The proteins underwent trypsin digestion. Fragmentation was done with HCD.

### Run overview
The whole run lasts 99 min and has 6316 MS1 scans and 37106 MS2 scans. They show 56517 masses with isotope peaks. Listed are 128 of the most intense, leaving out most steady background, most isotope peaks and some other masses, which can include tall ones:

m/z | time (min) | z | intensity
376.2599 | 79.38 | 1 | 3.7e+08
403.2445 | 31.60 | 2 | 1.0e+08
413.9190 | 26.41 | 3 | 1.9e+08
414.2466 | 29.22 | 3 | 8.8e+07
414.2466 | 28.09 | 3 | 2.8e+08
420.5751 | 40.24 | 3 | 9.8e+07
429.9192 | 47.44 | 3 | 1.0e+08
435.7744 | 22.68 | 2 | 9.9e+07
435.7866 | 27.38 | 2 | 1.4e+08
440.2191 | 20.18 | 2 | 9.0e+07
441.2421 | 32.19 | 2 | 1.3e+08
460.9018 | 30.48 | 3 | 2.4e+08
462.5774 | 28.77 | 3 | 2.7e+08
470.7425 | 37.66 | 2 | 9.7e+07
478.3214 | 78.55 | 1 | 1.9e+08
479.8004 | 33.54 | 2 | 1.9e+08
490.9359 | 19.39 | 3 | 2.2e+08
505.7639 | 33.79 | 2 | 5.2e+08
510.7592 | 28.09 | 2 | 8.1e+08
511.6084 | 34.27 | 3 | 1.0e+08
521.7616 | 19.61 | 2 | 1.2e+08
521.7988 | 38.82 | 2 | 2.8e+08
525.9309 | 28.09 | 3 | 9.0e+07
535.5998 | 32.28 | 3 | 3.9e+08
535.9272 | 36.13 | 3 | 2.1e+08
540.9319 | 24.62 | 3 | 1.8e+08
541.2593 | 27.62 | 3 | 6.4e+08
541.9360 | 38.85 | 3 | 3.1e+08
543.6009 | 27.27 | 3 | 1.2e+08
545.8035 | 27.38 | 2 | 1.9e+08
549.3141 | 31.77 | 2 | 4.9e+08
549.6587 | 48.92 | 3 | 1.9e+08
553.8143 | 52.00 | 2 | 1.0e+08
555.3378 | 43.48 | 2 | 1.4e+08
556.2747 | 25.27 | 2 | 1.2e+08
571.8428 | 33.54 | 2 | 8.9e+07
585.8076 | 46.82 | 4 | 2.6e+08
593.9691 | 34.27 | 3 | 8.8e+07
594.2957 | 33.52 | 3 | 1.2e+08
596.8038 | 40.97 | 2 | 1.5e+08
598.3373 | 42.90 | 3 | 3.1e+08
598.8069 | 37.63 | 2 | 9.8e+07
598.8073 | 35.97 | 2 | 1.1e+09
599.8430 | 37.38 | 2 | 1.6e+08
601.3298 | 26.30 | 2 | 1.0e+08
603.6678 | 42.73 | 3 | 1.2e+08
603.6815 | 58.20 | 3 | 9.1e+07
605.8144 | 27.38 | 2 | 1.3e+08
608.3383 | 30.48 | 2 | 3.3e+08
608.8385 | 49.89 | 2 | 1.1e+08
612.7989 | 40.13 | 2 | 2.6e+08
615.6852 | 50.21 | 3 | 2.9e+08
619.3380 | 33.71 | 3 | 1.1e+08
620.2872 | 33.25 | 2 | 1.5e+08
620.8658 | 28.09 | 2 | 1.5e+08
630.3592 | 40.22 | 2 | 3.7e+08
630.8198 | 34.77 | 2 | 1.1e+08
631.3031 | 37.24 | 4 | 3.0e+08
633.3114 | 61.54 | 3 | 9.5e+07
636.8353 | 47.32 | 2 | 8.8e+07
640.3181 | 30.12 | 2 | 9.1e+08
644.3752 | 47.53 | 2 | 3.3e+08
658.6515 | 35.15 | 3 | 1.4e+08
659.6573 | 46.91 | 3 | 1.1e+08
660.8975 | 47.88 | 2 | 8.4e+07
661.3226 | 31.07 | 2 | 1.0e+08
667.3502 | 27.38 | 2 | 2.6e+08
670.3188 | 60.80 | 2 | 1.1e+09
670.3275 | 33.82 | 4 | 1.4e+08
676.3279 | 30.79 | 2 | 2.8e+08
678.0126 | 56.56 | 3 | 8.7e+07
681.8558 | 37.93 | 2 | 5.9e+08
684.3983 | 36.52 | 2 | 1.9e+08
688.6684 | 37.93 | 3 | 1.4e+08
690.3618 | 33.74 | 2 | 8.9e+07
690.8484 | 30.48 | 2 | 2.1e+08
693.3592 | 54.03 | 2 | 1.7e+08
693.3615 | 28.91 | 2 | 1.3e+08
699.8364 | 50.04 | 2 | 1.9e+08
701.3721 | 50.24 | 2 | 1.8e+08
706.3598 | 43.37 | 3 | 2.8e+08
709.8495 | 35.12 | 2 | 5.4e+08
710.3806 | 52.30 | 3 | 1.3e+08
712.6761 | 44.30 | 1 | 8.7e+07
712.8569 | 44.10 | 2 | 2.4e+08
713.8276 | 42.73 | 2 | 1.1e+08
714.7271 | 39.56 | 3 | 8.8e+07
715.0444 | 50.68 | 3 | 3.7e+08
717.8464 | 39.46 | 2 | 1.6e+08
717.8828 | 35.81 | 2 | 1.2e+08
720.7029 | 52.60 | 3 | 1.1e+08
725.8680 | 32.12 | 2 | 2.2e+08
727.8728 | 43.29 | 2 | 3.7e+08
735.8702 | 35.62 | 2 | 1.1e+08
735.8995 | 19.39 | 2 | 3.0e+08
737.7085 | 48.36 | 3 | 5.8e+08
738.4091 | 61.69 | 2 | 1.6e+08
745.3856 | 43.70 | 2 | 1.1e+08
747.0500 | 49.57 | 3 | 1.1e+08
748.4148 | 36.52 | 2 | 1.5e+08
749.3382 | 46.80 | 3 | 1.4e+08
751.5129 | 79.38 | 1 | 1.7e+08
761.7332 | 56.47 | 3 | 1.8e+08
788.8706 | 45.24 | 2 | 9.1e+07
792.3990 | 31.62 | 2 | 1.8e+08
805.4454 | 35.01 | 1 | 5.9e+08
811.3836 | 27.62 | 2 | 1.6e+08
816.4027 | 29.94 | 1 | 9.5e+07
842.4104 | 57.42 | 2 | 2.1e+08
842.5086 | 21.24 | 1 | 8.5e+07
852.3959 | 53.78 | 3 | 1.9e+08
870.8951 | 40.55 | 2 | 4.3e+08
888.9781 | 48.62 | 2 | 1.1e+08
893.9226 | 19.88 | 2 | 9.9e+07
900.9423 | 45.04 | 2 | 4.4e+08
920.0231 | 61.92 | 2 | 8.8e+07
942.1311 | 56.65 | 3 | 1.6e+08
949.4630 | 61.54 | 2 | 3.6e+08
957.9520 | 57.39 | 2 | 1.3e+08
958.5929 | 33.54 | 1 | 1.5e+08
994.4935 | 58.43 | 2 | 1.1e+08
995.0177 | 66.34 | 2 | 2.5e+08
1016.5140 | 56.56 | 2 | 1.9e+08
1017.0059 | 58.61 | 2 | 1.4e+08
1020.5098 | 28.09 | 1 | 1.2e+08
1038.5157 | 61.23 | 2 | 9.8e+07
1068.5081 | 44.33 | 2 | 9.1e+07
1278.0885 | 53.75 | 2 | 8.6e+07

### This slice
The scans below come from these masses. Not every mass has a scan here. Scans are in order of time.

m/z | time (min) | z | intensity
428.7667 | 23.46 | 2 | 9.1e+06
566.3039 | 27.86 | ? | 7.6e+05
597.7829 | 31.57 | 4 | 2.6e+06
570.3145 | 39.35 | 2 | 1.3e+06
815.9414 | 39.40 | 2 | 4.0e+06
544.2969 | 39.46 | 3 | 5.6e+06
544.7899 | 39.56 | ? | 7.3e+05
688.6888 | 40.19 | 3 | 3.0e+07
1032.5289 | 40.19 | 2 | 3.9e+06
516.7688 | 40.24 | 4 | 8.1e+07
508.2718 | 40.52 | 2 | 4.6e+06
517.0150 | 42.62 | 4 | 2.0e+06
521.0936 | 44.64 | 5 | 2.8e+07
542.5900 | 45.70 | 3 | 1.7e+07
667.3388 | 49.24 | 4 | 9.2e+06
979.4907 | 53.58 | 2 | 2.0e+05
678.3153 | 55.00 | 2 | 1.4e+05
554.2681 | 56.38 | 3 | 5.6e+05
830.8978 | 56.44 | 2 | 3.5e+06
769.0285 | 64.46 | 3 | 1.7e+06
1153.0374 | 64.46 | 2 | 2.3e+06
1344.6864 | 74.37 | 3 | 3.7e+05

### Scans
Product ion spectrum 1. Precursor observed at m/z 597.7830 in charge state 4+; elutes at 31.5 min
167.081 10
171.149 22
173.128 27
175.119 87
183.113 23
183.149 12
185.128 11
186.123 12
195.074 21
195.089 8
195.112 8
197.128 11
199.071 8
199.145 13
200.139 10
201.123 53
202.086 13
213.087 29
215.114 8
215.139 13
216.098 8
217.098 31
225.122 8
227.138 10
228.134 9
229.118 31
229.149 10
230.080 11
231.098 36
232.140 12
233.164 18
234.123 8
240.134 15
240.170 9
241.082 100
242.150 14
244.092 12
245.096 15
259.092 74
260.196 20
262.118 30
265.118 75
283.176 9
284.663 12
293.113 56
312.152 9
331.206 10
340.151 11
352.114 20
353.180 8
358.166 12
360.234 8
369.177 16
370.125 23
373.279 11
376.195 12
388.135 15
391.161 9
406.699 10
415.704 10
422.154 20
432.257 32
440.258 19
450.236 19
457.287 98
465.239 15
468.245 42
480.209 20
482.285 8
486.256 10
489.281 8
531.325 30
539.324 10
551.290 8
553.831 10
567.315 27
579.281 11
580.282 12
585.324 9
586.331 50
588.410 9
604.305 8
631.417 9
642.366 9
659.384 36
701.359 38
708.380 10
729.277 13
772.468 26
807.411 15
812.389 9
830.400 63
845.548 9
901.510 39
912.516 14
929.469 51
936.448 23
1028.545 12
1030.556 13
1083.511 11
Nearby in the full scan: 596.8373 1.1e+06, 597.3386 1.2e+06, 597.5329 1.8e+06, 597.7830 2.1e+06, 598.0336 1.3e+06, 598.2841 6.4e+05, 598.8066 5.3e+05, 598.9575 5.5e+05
Leading candidate: EEKVVEEEEEEVVEDEPGKR at M+1
P(correct): 0.99
Explained peaks: y1+ 175.119; y4++ 229.149; a2+ 231.098; b2-H2O+ 241.082; b2+ 259.092; internal-PGK 283.176; y5-H2O++ 284.663; y3+ 360.234; b3-H2O+ 369.177; internal-EEE-H2O 370.125; internal-EEE 388.135; y7-H2O++ 406.699; y7++ 415.704; y4-NH3+ 440.258; y4+ 457.287; y8++ 465.239; b4-H2O+ 468.245; b4+ 486.256; b5-H2O+ 567.315; b5+ 585.324; y5+ 586.331; y6+ 701.359; y7-H2O+ 812.389; y7+ 830.400; y8+ 929.469; y9+ 1028.545

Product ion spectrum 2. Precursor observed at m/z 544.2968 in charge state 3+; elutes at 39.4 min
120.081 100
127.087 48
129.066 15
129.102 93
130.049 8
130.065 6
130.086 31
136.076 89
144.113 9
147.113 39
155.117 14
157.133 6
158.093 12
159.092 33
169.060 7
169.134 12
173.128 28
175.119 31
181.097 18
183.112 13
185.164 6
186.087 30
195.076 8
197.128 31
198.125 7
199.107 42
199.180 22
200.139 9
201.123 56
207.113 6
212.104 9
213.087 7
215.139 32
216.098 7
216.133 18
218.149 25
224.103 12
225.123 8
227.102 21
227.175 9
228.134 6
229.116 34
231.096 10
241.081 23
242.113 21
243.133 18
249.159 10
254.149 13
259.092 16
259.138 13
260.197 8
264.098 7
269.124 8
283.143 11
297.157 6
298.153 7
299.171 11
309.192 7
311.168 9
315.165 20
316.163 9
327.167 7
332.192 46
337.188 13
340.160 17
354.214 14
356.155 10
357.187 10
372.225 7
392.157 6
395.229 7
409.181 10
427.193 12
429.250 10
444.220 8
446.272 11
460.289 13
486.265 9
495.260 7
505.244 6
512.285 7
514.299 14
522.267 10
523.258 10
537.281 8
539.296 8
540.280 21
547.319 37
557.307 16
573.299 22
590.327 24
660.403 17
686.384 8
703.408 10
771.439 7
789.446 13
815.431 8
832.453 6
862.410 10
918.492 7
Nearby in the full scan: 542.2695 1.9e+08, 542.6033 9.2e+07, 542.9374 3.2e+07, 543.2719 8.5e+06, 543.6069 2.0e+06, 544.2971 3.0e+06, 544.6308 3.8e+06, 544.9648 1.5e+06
Leading candidate: VSREQIEELSKNAK
P(correct): 0.99
Explained peaks: y1-H2O+ 129.102; y1-NH3+ 130.086; y1+ 147.113; y2-H2O+ 200.139; y2-NH3+ 201.123; y2+ 218.149; y3-NH3+ 315.165; y3+ 332.192; y7++ 395.229; y4+ 460.289; y5+ 547.319; y6+ 660.403; y7-H2O+ 771.439; y7+ 789.446; y8+ 918.492

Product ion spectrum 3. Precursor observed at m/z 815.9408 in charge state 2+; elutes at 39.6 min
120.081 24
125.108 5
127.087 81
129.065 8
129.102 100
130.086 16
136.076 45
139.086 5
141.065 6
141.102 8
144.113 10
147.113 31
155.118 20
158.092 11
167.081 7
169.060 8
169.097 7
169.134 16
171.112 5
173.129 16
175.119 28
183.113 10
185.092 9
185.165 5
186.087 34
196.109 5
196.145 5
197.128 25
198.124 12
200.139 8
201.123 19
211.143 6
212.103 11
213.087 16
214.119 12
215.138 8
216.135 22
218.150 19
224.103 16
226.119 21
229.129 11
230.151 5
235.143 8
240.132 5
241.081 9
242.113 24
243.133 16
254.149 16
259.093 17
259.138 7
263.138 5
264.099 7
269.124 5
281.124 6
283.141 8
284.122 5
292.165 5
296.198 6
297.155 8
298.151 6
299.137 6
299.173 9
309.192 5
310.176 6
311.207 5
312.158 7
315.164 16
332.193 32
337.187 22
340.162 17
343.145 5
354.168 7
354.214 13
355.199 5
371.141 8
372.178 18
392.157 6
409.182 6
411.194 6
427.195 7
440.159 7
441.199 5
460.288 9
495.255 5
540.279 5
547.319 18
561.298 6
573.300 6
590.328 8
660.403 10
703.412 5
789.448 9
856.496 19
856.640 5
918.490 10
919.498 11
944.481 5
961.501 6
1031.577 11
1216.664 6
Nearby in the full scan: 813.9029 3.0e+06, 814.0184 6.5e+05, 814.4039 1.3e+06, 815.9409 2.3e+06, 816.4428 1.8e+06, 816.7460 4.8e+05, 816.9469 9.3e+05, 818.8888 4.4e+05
Same neutral mass as scan 2, in a different charge state and at about the same time. Shared peaks include scan 2's y1+, y2+, y3+, y4+, y5+, y6+, y7+ and y8+.
Leading candidate: VSREQIEELSKNAK
P(correct): 0.99
Explained peaks: y1-H2O+ 129.102; y1-NH3+ 130.086; y1+ 147.113; b2-H2O+ 169.097; y2-H2O+ 200.139; y2-NH3+ 201.123; y2+ 218.150; y3-NH3+ 315.164; y3+ 332.193; y4+ 460.288; y5+ 547.319; y6+ 660.403; y7+ 789.448; y8+ 918.490; y8+ M+1 919.498; y9+ 1031.577

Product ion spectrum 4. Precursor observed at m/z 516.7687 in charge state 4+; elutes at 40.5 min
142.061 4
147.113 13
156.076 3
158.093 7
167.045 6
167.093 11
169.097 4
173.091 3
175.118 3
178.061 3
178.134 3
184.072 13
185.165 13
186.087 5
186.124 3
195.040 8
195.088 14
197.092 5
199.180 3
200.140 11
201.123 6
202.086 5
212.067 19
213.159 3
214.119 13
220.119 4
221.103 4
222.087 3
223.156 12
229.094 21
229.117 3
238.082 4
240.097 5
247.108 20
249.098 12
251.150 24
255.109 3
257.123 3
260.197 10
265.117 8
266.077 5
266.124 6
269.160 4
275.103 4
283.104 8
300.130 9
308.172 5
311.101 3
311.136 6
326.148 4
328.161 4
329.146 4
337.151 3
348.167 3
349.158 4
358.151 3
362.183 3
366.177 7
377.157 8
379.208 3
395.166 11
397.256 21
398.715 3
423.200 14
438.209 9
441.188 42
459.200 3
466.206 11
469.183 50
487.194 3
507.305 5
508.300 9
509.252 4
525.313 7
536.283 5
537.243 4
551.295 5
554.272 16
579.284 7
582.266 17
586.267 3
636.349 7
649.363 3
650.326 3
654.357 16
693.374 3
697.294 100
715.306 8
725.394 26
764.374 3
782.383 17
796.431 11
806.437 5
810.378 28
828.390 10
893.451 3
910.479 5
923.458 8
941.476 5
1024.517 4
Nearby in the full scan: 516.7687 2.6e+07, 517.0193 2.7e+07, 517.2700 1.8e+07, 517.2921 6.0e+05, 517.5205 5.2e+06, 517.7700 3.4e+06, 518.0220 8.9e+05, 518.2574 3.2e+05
Leading candidate: EYGHIDILVNNAAEQHLK
P(correct): 0.99
Explained peaks: y1+ 147.113; internal-NA-CO 158.093; internal-GH-CO 167.093; internal-LV-CO 185.165; internal-NA 186.087; internal-VN-CO 186.124; internal-GH 195.088; internal-ID-CO 201.123; internal-LV 213.159; internal-VN 214.119; internal-HI-CO 223.156; internal-NN 229.094; internal-ID 229.117; internal-HI 251.150; internal-NAA 257.123; y2+ 260.197; a2+ 265.117; internal-QH 266.124; b2-H2O+ 275.103; internal-NNA 300.130; internal-GHI 308.172; internal-AEQ-H2O 311.136; internal-VNN 328.161; internal-AEQ 329.146; internal-YGH 358.151; internal-HID 366.177; internal-EQH-H2O 377.157; internal-QHL 379.208; internal-EQH 395.166; y3+ 397.256; y7++ 398.715; internal-GHID 423.200; a4+ 459.200; internal-AEQH 466.206; b4-H2O+ 469.183; b4+ 487.194; y4-H2O+ 507.305; y4+ 525.313; b5-H2O+ 582.266; y5-H2O+ 636.349; y5+ 654.357; b6-H2O+ 697.294; b6+ 715.306; y6+ 725.394; y7+ 796.431; b7-H2O+ 810.378; b7+ 828.390; y8-NH3+ 893.451; y8+ 910.479; b8-H2O+ 923.458; b8+ 941.476; y9+ 1024.517

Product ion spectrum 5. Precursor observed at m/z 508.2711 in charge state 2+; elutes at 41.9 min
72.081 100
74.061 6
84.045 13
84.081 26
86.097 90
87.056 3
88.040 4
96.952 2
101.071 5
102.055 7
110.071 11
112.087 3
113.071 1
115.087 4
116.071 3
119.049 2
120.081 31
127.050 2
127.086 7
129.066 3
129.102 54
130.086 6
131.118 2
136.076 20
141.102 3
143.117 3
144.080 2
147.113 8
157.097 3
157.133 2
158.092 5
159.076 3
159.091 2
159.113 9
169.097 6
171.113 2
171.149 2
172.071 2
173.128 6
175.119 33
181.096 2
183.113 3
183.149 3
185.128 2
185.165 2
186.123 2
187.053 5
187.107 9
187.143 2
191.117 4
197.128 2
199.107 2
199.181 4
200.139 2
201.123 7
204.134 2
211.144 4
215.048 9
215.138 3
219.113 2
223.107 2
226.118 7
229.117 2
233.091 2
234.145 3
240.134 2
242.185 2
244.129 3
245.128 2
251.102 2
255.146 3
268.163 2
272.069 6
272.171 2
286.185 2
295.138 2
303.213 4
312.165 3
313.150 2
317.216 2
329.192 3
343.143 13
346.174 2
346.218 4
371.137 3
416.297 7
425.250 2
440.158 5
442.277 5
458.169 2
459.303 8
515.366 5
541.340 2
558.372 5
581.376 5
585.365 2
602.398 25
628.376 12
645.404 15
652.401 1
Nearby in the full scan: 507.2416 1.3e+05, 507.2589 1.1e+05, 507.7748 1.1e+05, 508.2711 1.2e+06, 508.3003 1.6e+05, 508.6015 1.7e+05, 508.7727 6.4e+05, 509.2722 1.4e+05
Leading candidate: unknown

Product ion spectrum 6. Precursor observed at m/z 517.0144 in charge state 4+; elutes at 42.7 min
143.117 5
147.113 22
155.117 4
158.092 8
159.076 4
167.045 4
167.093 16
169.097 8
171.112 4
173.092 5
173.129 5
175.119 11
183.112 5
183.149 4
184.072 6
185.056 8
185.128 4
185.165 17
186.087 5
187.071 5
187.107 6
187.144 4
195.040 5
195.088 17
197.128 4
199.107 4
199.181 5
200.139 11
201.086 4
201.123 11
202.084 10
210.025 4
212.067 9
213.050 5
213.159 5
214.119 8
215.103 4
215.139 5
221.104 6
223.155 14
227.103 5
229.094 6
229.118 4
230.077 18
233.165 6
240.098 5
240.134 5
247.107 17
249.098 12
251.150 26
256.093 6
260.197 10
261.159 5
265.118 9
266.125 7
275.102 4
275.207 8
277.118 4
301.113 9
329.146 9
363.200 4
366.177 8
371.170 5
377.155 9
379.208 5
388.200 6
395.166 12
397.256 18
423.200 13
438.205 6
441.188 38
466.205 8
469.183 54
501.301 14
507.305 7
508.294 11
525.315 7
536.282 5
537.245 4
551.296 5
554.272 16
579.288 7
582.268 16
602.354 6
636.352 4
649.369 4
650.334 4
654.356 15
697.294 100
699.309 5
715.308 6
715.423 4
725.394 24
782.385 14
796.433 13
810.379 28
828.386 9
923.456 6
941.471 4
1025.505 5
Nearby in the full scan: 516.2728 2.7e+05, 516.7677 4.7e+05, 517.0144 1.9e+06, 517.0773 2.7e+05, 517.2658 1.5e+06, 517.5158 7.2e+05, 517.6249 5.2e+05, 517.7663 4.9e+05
Relative to scan 4, the neutral mass is about 0.98 Da heavier. The peaks in common include scan 4's b8+, y1+, y2+, y3+, y4+, y5+, y6+ and y7+. Moved by the same mass: scan 4's y9+ to 1025.505.
Leading candidate: EYGHIDILVNN[Deamidated]AAEQHLK
P(correct): 0.50
Other candidates: EYGHIDILVN[Deamidated]NAAEQHLK 0.45
Explained peaks under the best match: y1+ 147.113; y2+ 260.197; a2+ 265.118; b2-H2O+ 275.102; internal-NN[Deamidated]A 301.113; internal-VNN[Deamidated] 329.146; y6++ 363.200; internal-HID 366.177; internal-EQH-H2O 377.155; internal-QHL 379.208; internal-EQH 395.166; y3+ 397.256; internal-GHID 423.200; internal-AEQH 466.205; b4-H2O+ 469.183; y4-H2O+ 507.305; y4-NH3+ 508.294; y4+ 525.315; y10-NH3++ 554.272; b5-H2O+ 582.268; y5-H2O+ 636.352; y5+ 654.356; b6-H2O+ 697.294; b6+ 715.308; y6+ 725.394; y7+ 796.433; b7-H2O+ 810.379; b7+ 828.386; b8-H2O+ 923.456; b8+ 941.471; y9+ 1025.505

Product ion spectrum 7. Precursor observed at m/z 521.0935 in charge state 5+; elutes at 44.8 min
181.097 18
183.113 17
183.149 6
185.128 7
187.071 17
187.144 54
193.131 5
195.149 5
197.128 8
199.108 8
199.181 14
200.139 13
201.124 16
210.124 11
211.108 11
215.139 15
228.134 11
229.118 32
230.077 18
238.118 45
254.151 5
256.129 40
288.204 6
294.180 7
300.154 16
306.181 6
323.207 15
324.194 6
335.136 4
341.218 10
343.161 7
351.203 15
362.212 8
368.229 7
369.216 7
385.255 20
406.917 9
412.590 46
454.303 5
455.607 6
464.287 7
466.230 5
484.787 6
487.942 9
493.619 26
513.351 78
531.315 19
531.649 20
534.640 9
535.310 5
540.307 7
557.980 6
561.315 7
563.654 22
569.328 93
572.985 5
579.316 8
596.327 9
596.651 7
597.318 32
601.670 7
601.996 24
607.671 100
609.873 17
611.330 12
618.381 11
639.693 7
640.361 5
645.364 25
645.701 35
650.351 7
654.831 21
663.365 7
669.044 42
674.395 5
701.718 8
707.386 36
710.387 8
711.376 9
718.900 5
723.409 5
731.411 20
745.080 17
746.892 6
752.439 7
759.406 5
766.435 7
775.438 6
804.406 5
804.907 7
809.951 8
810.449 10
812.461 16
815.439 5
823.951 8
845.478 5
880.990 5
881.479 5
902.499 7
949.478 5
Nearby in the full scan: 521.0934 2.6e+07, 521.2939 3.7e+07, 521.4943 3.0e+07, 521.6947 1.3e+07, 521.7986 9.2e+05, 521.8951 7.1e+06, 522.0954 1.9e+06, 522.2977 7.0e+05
Leading candidate: unidentified

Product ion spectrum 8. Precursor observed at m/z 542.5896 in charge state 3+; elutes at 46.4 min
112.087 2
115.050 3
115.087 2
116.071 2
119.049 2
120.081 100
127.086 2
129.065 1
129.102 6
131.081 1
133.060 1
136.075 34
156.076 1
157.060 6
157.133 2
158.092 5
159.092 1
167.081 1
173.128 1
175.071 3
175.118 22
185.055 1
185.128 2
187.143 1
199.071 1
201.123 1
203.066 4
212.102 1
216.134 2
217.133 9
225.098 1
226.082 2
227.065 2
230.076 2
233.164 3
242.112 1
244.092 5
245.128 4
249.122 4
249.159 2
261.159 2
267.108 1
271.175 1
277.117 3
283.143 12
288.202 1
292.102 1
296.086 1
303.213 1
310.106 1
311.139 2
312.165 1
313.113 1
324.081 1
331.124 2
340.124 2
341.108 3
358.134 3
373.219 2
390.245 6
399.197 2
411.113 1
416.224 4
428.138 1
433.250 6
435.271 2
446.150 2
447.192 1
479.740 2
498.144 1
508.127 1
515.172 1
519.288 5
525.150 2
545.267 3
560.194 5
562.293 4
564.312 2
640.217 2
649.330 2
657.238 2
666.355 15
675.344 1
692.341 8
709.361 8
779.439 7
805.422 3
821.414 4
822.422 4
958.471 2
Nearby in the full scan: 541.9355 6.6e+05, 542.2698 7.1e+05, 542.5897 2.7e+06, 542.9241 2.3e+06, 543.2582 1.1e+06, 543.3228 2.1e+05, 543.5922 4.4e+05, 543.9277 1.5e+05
Leading candidate: not identified

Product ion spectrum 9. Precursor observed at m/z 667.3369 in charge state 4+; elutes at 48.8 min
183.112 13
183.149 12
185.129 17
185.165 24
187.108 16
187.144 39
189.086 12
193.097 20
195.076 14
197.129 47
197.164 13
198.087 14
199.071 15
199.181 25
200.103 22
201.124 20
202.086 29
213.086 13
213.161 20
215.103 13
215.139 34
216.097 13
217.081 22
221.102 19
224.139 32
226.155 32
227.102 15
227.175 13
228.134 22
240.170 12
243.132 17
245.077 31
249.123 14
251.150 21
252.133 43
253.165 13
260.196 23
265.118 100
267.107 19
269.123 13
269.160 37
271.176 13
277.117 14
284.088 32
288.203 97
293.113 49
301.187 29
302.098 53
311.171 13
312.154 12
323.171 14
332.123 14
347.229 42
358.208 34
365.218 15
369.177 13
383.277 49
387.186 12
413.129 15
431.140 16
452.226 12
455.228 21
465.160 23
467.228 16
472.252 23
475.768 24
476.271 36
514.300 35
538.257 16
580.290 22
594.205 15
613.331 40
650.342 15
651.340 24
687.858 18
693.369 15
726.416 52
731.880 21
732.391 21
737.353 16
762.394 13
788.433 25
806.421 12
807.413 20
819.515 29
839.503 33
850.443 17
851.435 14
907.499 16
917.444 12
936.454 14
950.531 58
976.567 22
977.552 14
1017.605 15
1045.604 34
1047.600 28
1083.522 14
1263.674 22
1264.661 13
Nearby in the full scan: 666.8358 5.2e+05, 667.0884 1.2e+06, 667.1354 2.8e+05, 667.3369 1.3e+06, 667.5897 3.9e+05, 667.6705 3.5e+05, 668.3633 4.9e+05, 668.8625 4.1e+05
Leading candidate: no peptide assigned

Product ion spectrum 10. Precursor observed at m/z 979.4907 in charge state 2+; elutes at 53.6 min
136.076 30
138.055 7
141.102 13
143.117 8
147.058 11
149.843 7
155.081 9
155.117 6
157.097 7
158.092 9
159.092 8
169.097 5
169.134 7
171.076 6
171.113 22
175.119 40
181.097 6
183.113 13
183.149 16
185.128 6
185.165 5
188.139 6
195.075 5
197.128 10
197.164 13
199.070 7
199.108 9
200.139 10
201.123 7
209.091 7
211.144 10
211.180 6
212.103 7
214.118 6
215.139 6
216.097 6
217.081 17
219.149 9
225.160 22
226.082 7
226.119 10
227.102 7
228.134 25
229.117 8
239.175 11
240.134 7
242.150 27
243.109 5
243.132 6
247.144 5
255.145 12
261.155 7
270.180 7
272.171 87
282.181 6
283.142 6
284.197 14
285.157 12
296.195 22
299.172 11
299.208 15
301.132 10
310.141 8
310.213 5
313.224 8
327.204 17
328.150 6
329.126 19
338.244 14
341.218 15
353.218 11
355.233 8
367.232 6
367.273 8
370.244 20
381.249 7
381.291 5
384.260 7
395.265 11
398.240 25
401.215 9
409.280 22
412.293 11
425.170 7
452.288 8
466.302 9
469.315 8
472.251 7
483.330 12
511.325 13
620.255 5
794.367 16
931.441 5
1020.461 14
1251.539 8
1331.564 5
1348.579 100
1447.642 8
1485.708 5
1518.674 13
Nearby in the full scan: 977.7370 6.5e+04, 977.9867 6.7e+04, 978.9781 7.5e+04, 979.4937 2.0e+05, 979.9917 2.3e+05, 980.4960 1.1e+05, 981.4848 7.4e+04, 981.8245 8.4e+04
Leading candidate: GVLGLAVPGC[Propionamide]PETYEEPR
P(correct): 0.75
Explained peaks: Imm-Y 136.076; b2+ 157.097; y1-NH3+ 158.092; y1+ 175.119; internal-GLA 242.150; y2-NH3+ 255.145; b3+ 270.180; y2+ 272.171; internal-LGL 284.197; a4+ 299.208; internal-PET-H2O 310.141; b4+ 327.204; internal-PET 328.150; internal-PGC[Propionamide] 329.126; internal-GLAV 341.218; internal-LGLA 355.233; internal-LAVP 381.249; y3+ 401.215; a6+ 483.330; b6+ 511.325; internal-PETYE 620.255; y6+ 794.367; y8+ 1020.461; y10+ 1251.539; y11-NH3+ 1331.564; y11+ 1348.579; y12+ 1447.642; y13+ 1518.674

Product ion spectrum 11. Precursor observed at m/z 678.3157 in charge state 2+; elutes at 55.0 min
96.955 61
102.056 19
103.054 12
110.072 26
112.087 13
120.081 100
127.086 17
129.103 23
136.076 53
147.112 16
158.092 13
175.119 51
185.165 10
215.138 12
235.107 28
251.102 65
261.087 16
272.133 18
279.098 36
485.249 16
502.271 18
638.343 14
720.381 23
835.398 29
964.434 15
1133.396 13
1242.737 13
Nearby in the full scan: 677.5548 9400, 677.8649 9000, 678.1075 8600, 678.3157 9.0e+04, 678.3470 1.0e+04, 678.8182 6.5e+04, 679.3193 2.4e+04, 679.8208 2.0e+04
Leading candidate: DYLEDAFNVNR
P(correct): 0.99
Explained peaks: Imm-E 102.056; Imm-R-NH3 112.087; Imm-F 120.081; Imm-Y 136.076; y1-NH3+ 158.092; y1+ 175.119; a2+ 251.102; b2-H2O+ 261.087; y2-NH3+ 272.133; b2+ 279.098; y4-NH3+ 485.249; y4+ 502.271; y6+ 720.381; y7+ 835.398; y8+ 964.434

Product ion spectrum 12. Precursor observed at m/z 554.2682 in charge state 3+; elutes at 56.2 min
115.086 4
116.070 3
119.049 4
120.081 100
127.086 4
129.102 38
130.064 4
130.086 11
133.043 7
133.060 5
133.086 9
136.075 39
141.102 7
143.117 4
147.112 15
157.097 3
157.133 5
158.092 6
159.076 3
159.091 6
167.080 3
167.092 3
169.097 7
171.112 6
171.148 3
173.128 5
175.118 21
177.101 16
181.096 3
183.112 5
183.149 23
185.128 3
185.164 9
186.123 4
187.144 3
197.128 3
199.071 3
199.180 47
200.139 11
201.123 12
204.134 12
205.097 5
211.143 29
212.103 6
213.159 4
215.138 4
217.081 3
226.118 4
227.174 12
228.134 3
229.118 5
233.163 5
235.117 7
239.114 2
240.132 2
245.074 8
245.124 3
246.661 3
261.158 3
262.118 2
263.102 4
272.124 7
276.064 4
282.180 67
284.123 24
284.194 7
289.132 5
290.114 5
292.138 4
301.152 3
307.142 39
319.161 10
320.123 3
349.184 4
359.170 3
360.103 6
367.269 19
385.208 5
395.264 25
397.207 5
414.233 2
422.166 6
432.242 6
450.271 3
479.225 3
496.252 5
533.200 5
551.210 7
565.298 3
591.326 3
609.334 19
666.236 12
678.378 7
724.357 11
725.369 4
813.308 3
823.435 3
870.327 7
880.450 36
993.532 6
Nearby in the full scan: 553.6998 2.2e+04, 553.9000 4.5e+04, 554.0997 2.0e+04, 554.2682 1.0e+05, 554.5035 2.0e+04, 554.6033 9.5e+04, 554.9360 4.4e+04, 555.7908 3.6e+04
Leading candidate: PLAIPADLGFDEDC[Carbamidomethyl]K
P(correct): 0.99
Explained peaks: Imm-F 120.081; y1-H2O+ 129.102; y1-NH3+ 130.086; Imm-C(cam) 133.043; y1+ 147.112; a2+ 183.149; b2+ 211.143; b3+ 282.180; internal-PAD 284.123; y2-H2O+ 289.132; y2-NH3+ 290.114; y2+ 307.142; internal-GFD 320.123; internal-DED 360.103; a4+ 367.269; b4+ 395.264; internal-IPAD 397.207; y3+ 422.166; y4-H2O+ 533.200; y4+ 551.210; y5+ 666.236; b7+ 678.378; y6+ 813.308; y7+ 870.327

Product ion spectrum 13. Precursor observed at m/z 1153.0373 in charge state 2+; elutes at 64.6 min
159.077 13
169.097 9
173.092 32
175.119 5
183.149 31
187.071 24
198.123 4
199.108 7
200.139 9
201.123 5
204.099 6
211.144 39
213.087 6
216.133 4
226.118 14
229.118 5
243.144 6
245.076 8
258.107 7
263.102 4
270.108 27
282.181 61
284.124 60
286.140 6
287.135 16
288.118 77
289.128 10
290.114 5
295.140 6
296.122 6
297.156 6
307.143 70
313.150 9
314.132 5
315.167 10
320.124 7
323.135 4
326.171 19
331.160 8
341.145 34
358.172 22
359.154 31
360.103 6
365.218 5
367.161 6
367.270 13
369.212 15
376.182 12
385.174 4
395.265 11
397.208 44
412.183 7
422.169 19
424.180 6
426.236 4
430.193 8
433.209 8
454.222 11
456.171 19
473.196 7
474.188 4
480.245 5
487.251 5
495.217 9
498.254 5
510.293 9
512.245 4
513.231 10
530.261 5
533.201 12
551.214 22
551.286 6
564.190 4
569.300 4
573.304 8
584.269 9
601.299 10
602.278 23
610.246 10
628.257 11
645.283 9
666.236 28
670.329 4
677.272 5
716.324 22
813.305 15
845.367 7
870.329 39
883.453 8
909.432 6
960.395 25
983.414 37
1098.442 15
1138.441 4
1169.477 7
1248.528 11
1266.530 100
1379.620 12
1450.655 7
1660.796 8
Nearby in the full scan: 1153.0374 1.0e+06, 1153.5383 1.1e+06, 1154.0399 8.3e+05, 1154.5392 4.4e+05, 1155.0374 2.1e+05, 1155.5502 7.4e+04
Against scan 12, this peptide measures about 644.28 Da heavier. Shared peaks include scan 12's y2+, y3+, y4+, y5+, y6+ and y7+.
Leading candidate: TADAK[Carbamyl]DPLAIPADLGFDEDC[Carbamidomethyl]K
P(correct): 0.90
Explained peaks: internal-AD-CO 159.077; internal-PA 169.097; b2+ 173.092; internal-PL-CO 183.149; internal-AD 187.071; internal-DL-CO 201.123; internal-PL 211.144; internal-DP 213.087; internal-DL 229.118; internal-AK[Carbamyl] 243.144; internal-DE 245.076; internal-ADA 258.107; internal-FD 263.102; b3-H2O+ 270.108; internal-PLA 282.181; internal-PAD 284.124; internal-DLG 286.140; internal-K[Carbamyl]D 287.135; b3+ 288.118; y2-NH3+ 290.114; y2+ 307.143; internal-GFD 320.124; internal-DPL 326.171; a4+ 331.160; b4-H2O+ 341.145; internal-DAK[Carbamyl] 358.172; b4+ 359.154; internal-DED 360.103; internal-PLAI 395.265; internal-DPLA 397.208; y3+ 422.169; internal-DLGF 433.209; internal-DAK[Carbamyl]D 473.196; b5-H2O+ 512.245; b5-NH3+ 513.231; b5+ 530.261; y4-H2O+ 533.201; y4+ 551.214; internal-PADLGF 601.299; b6-NH3+ 628.257; b6+ 645.283; y5+ 666.236; y6+ 813.305; y7+ 870.329; b9-NH3+ 909.432; y8+ 983.414; y9+ 1098.442; y10+ 1169.477; y11-H2O+ 1248.528; y11+ 1266.530; y12+ 1379.620; y13+ 1450.655; y15+ 1660.796

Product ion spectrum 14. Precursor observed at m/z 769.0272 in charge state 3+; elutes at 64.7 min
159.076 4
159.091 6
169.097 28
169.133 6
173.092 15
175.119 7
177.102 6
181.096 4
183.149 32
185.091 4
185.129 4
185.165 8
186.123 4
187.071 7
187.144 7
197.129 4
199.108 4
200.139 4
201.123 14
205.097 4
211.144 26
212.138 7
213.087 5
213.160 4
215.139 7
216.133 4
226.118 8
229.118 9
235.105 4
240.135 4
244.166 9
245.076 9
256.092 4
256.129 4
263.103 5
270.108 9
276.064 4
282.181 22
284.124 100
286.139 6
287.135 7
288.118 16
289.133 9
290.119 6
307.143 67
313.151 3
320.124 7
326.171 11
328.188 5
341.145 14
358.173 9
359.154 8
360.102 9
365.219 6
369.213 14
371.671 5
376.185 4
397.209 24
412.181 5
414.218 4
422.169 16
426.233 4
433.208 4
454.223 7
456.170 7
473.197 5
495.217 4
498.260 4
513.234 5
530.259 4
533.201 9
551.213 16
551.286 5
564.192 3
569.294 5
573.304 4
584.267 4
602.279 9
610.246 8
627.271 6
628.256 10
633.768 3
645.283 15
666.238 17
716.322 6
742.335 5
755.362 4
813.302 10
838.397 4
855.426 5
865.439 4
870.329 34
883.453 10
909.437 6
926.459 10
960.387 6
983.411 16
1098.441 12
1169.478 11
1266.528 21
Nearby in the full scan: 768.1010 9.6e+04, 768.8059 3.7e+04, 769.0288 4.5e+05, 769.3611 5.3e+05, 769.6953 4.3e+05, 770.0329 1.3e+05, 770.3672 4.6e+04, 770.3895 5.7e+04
Same neutral mass as scan 13, in a different charge state and at about the same time. Recurring here: that scan's y4+, y5+, y6+, y7+, y8+, y9+, y10+ and y11+.
Leading candidate: TADAK[Carbamyl]DPLAIPADLGFDEDC[Carbamidomethyl]K
P(correct): 0.90
Explained peaks: b2+ 173.092; b3-H2O+ 270.108; internal-PLA 282.181; internal-PAD 284.124; internal-DLG 286.139; b3+ 288.118; y2-H2O+ 289.133; y2-NH3+ 290.119; y2+ 307.143; internal-GFD 320.124; internal-DPL 326.171; b4-H2O+ 341.145; internal-DAK[Carbamyl] 358.173; b4+ 359.154; internal-DED 360.102; b7++ 371.671; internal-DPLA 397.209; y3+ 422.169; internal-DLGF 433.208; internal-DAK[Carbamyl]D 473.197; b5-NH3+ 513.234; b5+ 530.259; y4-H2O+ 533.201; y4+ 551.213; b6-H2O+ 627.271; b6-NH3+ 628.256; y11++ 633.768; b6+ 645.283; y5+ 666.238; b7+ 742.335; y6+ 813.302; b8-NH3+ 838.397; b8+ 855.426; y7+ 870.329; b9-NH3+ 909.437; b9+ 926.459; y8+ 983.411; y9+ 1098.441; y10+ 1169.478; y11+ 1266.528

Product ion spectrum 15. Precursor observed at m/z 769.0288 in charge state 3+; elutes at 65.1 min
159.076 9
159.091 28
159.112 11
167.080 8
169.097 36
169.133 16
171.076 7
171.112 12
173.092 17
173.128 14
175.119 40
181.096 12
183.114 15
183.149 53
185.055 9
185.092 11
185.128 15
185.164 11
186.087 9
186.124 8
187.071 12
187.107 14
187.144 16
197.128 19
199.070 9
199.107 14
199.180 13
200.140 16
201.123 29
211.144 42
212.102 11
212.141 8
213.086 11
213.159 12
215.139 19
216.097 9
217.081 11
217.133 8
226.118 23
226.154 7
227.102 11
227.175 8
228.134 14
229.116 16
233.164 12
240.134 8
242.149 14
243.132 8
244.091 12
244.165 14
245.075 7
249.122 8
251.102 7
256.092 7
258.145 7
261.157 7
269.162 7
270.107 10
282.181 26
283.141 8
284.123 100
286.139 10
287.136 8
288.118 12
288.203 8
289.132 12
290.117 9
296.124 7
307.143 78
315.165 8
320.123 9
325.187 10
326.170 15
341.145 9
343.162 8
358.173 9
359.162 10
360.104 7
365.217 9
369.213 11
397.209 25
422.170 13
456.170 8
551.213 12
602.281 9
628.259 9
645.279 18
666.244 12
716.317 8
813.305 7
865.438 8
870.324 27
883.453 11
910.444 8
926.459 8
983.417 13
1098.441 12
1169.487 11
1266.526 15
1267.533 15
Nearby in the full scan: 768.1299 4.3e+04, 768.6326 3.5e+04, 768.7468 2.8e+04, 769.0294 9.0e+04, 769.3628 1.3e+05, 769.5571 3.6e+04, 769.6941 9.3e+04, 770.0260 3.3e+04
Leading candidate: no peptide assigned

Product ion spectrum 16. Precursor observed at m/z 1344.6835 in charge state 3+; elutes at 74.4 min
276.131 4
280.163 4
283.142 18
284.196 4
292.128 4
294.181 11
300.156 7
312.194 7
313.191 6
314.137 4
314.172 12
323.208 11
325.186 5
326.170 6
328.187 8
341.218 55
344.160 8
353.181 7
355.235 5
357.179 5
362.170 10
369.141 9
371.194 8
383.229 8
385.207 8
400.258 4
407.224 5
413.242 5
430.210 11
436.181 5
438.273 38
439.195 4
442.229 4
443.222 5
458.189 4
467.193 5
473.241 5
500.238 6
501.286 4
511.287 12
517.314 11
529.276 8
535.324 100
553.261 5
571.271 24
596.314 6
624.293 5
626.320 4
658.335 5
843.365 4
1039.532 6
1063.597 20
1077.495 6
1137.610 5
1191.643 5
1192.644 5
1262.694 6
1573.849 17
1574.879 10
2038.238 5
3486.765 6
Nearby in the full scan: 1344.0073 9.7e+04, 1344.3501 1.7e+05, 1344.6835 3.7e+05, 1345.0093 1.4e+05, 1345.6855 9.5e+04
Leading candidate: AIEAEGIPYTYVSSNYFAGYFLPTLAQPGQFVPPPPK at M+2
P(correct): 0.85
Explained peaks: internal-QPG 283.142; internal-AGY 292.128; internal-VPP 294.181; internal-EGI 300.156; internal-LPT 312.194; b3+ 314.172; y3-H2O+ 323.208; y3+ 341.218; internal-PYT-H2O 344.160; internal-PYT 362.170; internal-AEGI 371.194; internal-PTLA 383.229; b4+ 385.207; internal-PGQF 430.210; y4+ 438.273; internal-YFAG 439.195; internal-PTLAQ 511.287; internal-PGQFV 529.276; y5+ 535.324; b6-H2O+ 553.261; b6+ 571.271; y10+ 1063.597; y11+ 1191.643; y11+ M+1 1192.644; y12+ 1262.694; y15+ 1573.849

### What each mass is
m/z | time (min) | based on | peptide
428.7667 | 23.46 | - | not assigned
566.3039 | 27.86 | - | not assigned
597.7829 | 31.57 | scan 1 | EEKVVEEEEEEVVEDEPGKR at M+1
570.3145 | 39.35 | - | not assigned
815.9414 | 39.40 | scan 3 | VSREQIEELSKNAK
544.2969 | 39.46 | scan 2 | VSREQIEELSKNAK
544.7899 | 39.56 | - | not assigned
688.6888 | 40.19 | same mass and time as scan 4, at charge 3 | EYGHIDILVNNAAEQHLK
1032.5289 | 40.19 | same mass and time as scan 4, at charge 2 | EYGHIDILVNNAAEQHLK
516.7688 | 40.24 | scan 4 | EYGHIDILVNNAAEQHLK
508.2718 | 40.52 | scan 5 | not assigned
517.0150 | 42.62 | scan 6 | EYGHIDILVNN[Deamidated]AAEQHLK (site uncertain)
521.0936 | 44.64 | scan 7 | not assigned
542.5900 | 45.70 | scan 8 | not assigned
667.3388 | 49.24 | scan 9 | not assigned
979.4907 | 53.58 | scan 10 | GVLGLAVPGC[Propionamide]PETYEEPR (uncertain)
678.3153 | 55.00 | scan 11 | DYLEDAFNVNR
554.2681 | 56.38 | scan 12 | PLAIPADLGFDEDC[Carbamidomethyl]K
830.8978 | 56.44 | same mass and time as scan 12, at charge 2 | PLAIPADLGFDEDC[Carbamidomethyl]K
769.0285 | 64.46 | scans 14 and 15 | TADAK[Carbamyl]DPLAIPADLGFDEDC[Carbamidomethyl]K
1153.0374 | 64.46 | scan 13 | TADAK[Carbamyl]DPLAIPADLGFDEDC[Carbamidomethyl]K
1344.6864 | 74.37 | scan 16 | AIEAEGIPYTYVSSNYFAGYFLPTLAQPGQFVPPPPK at M+2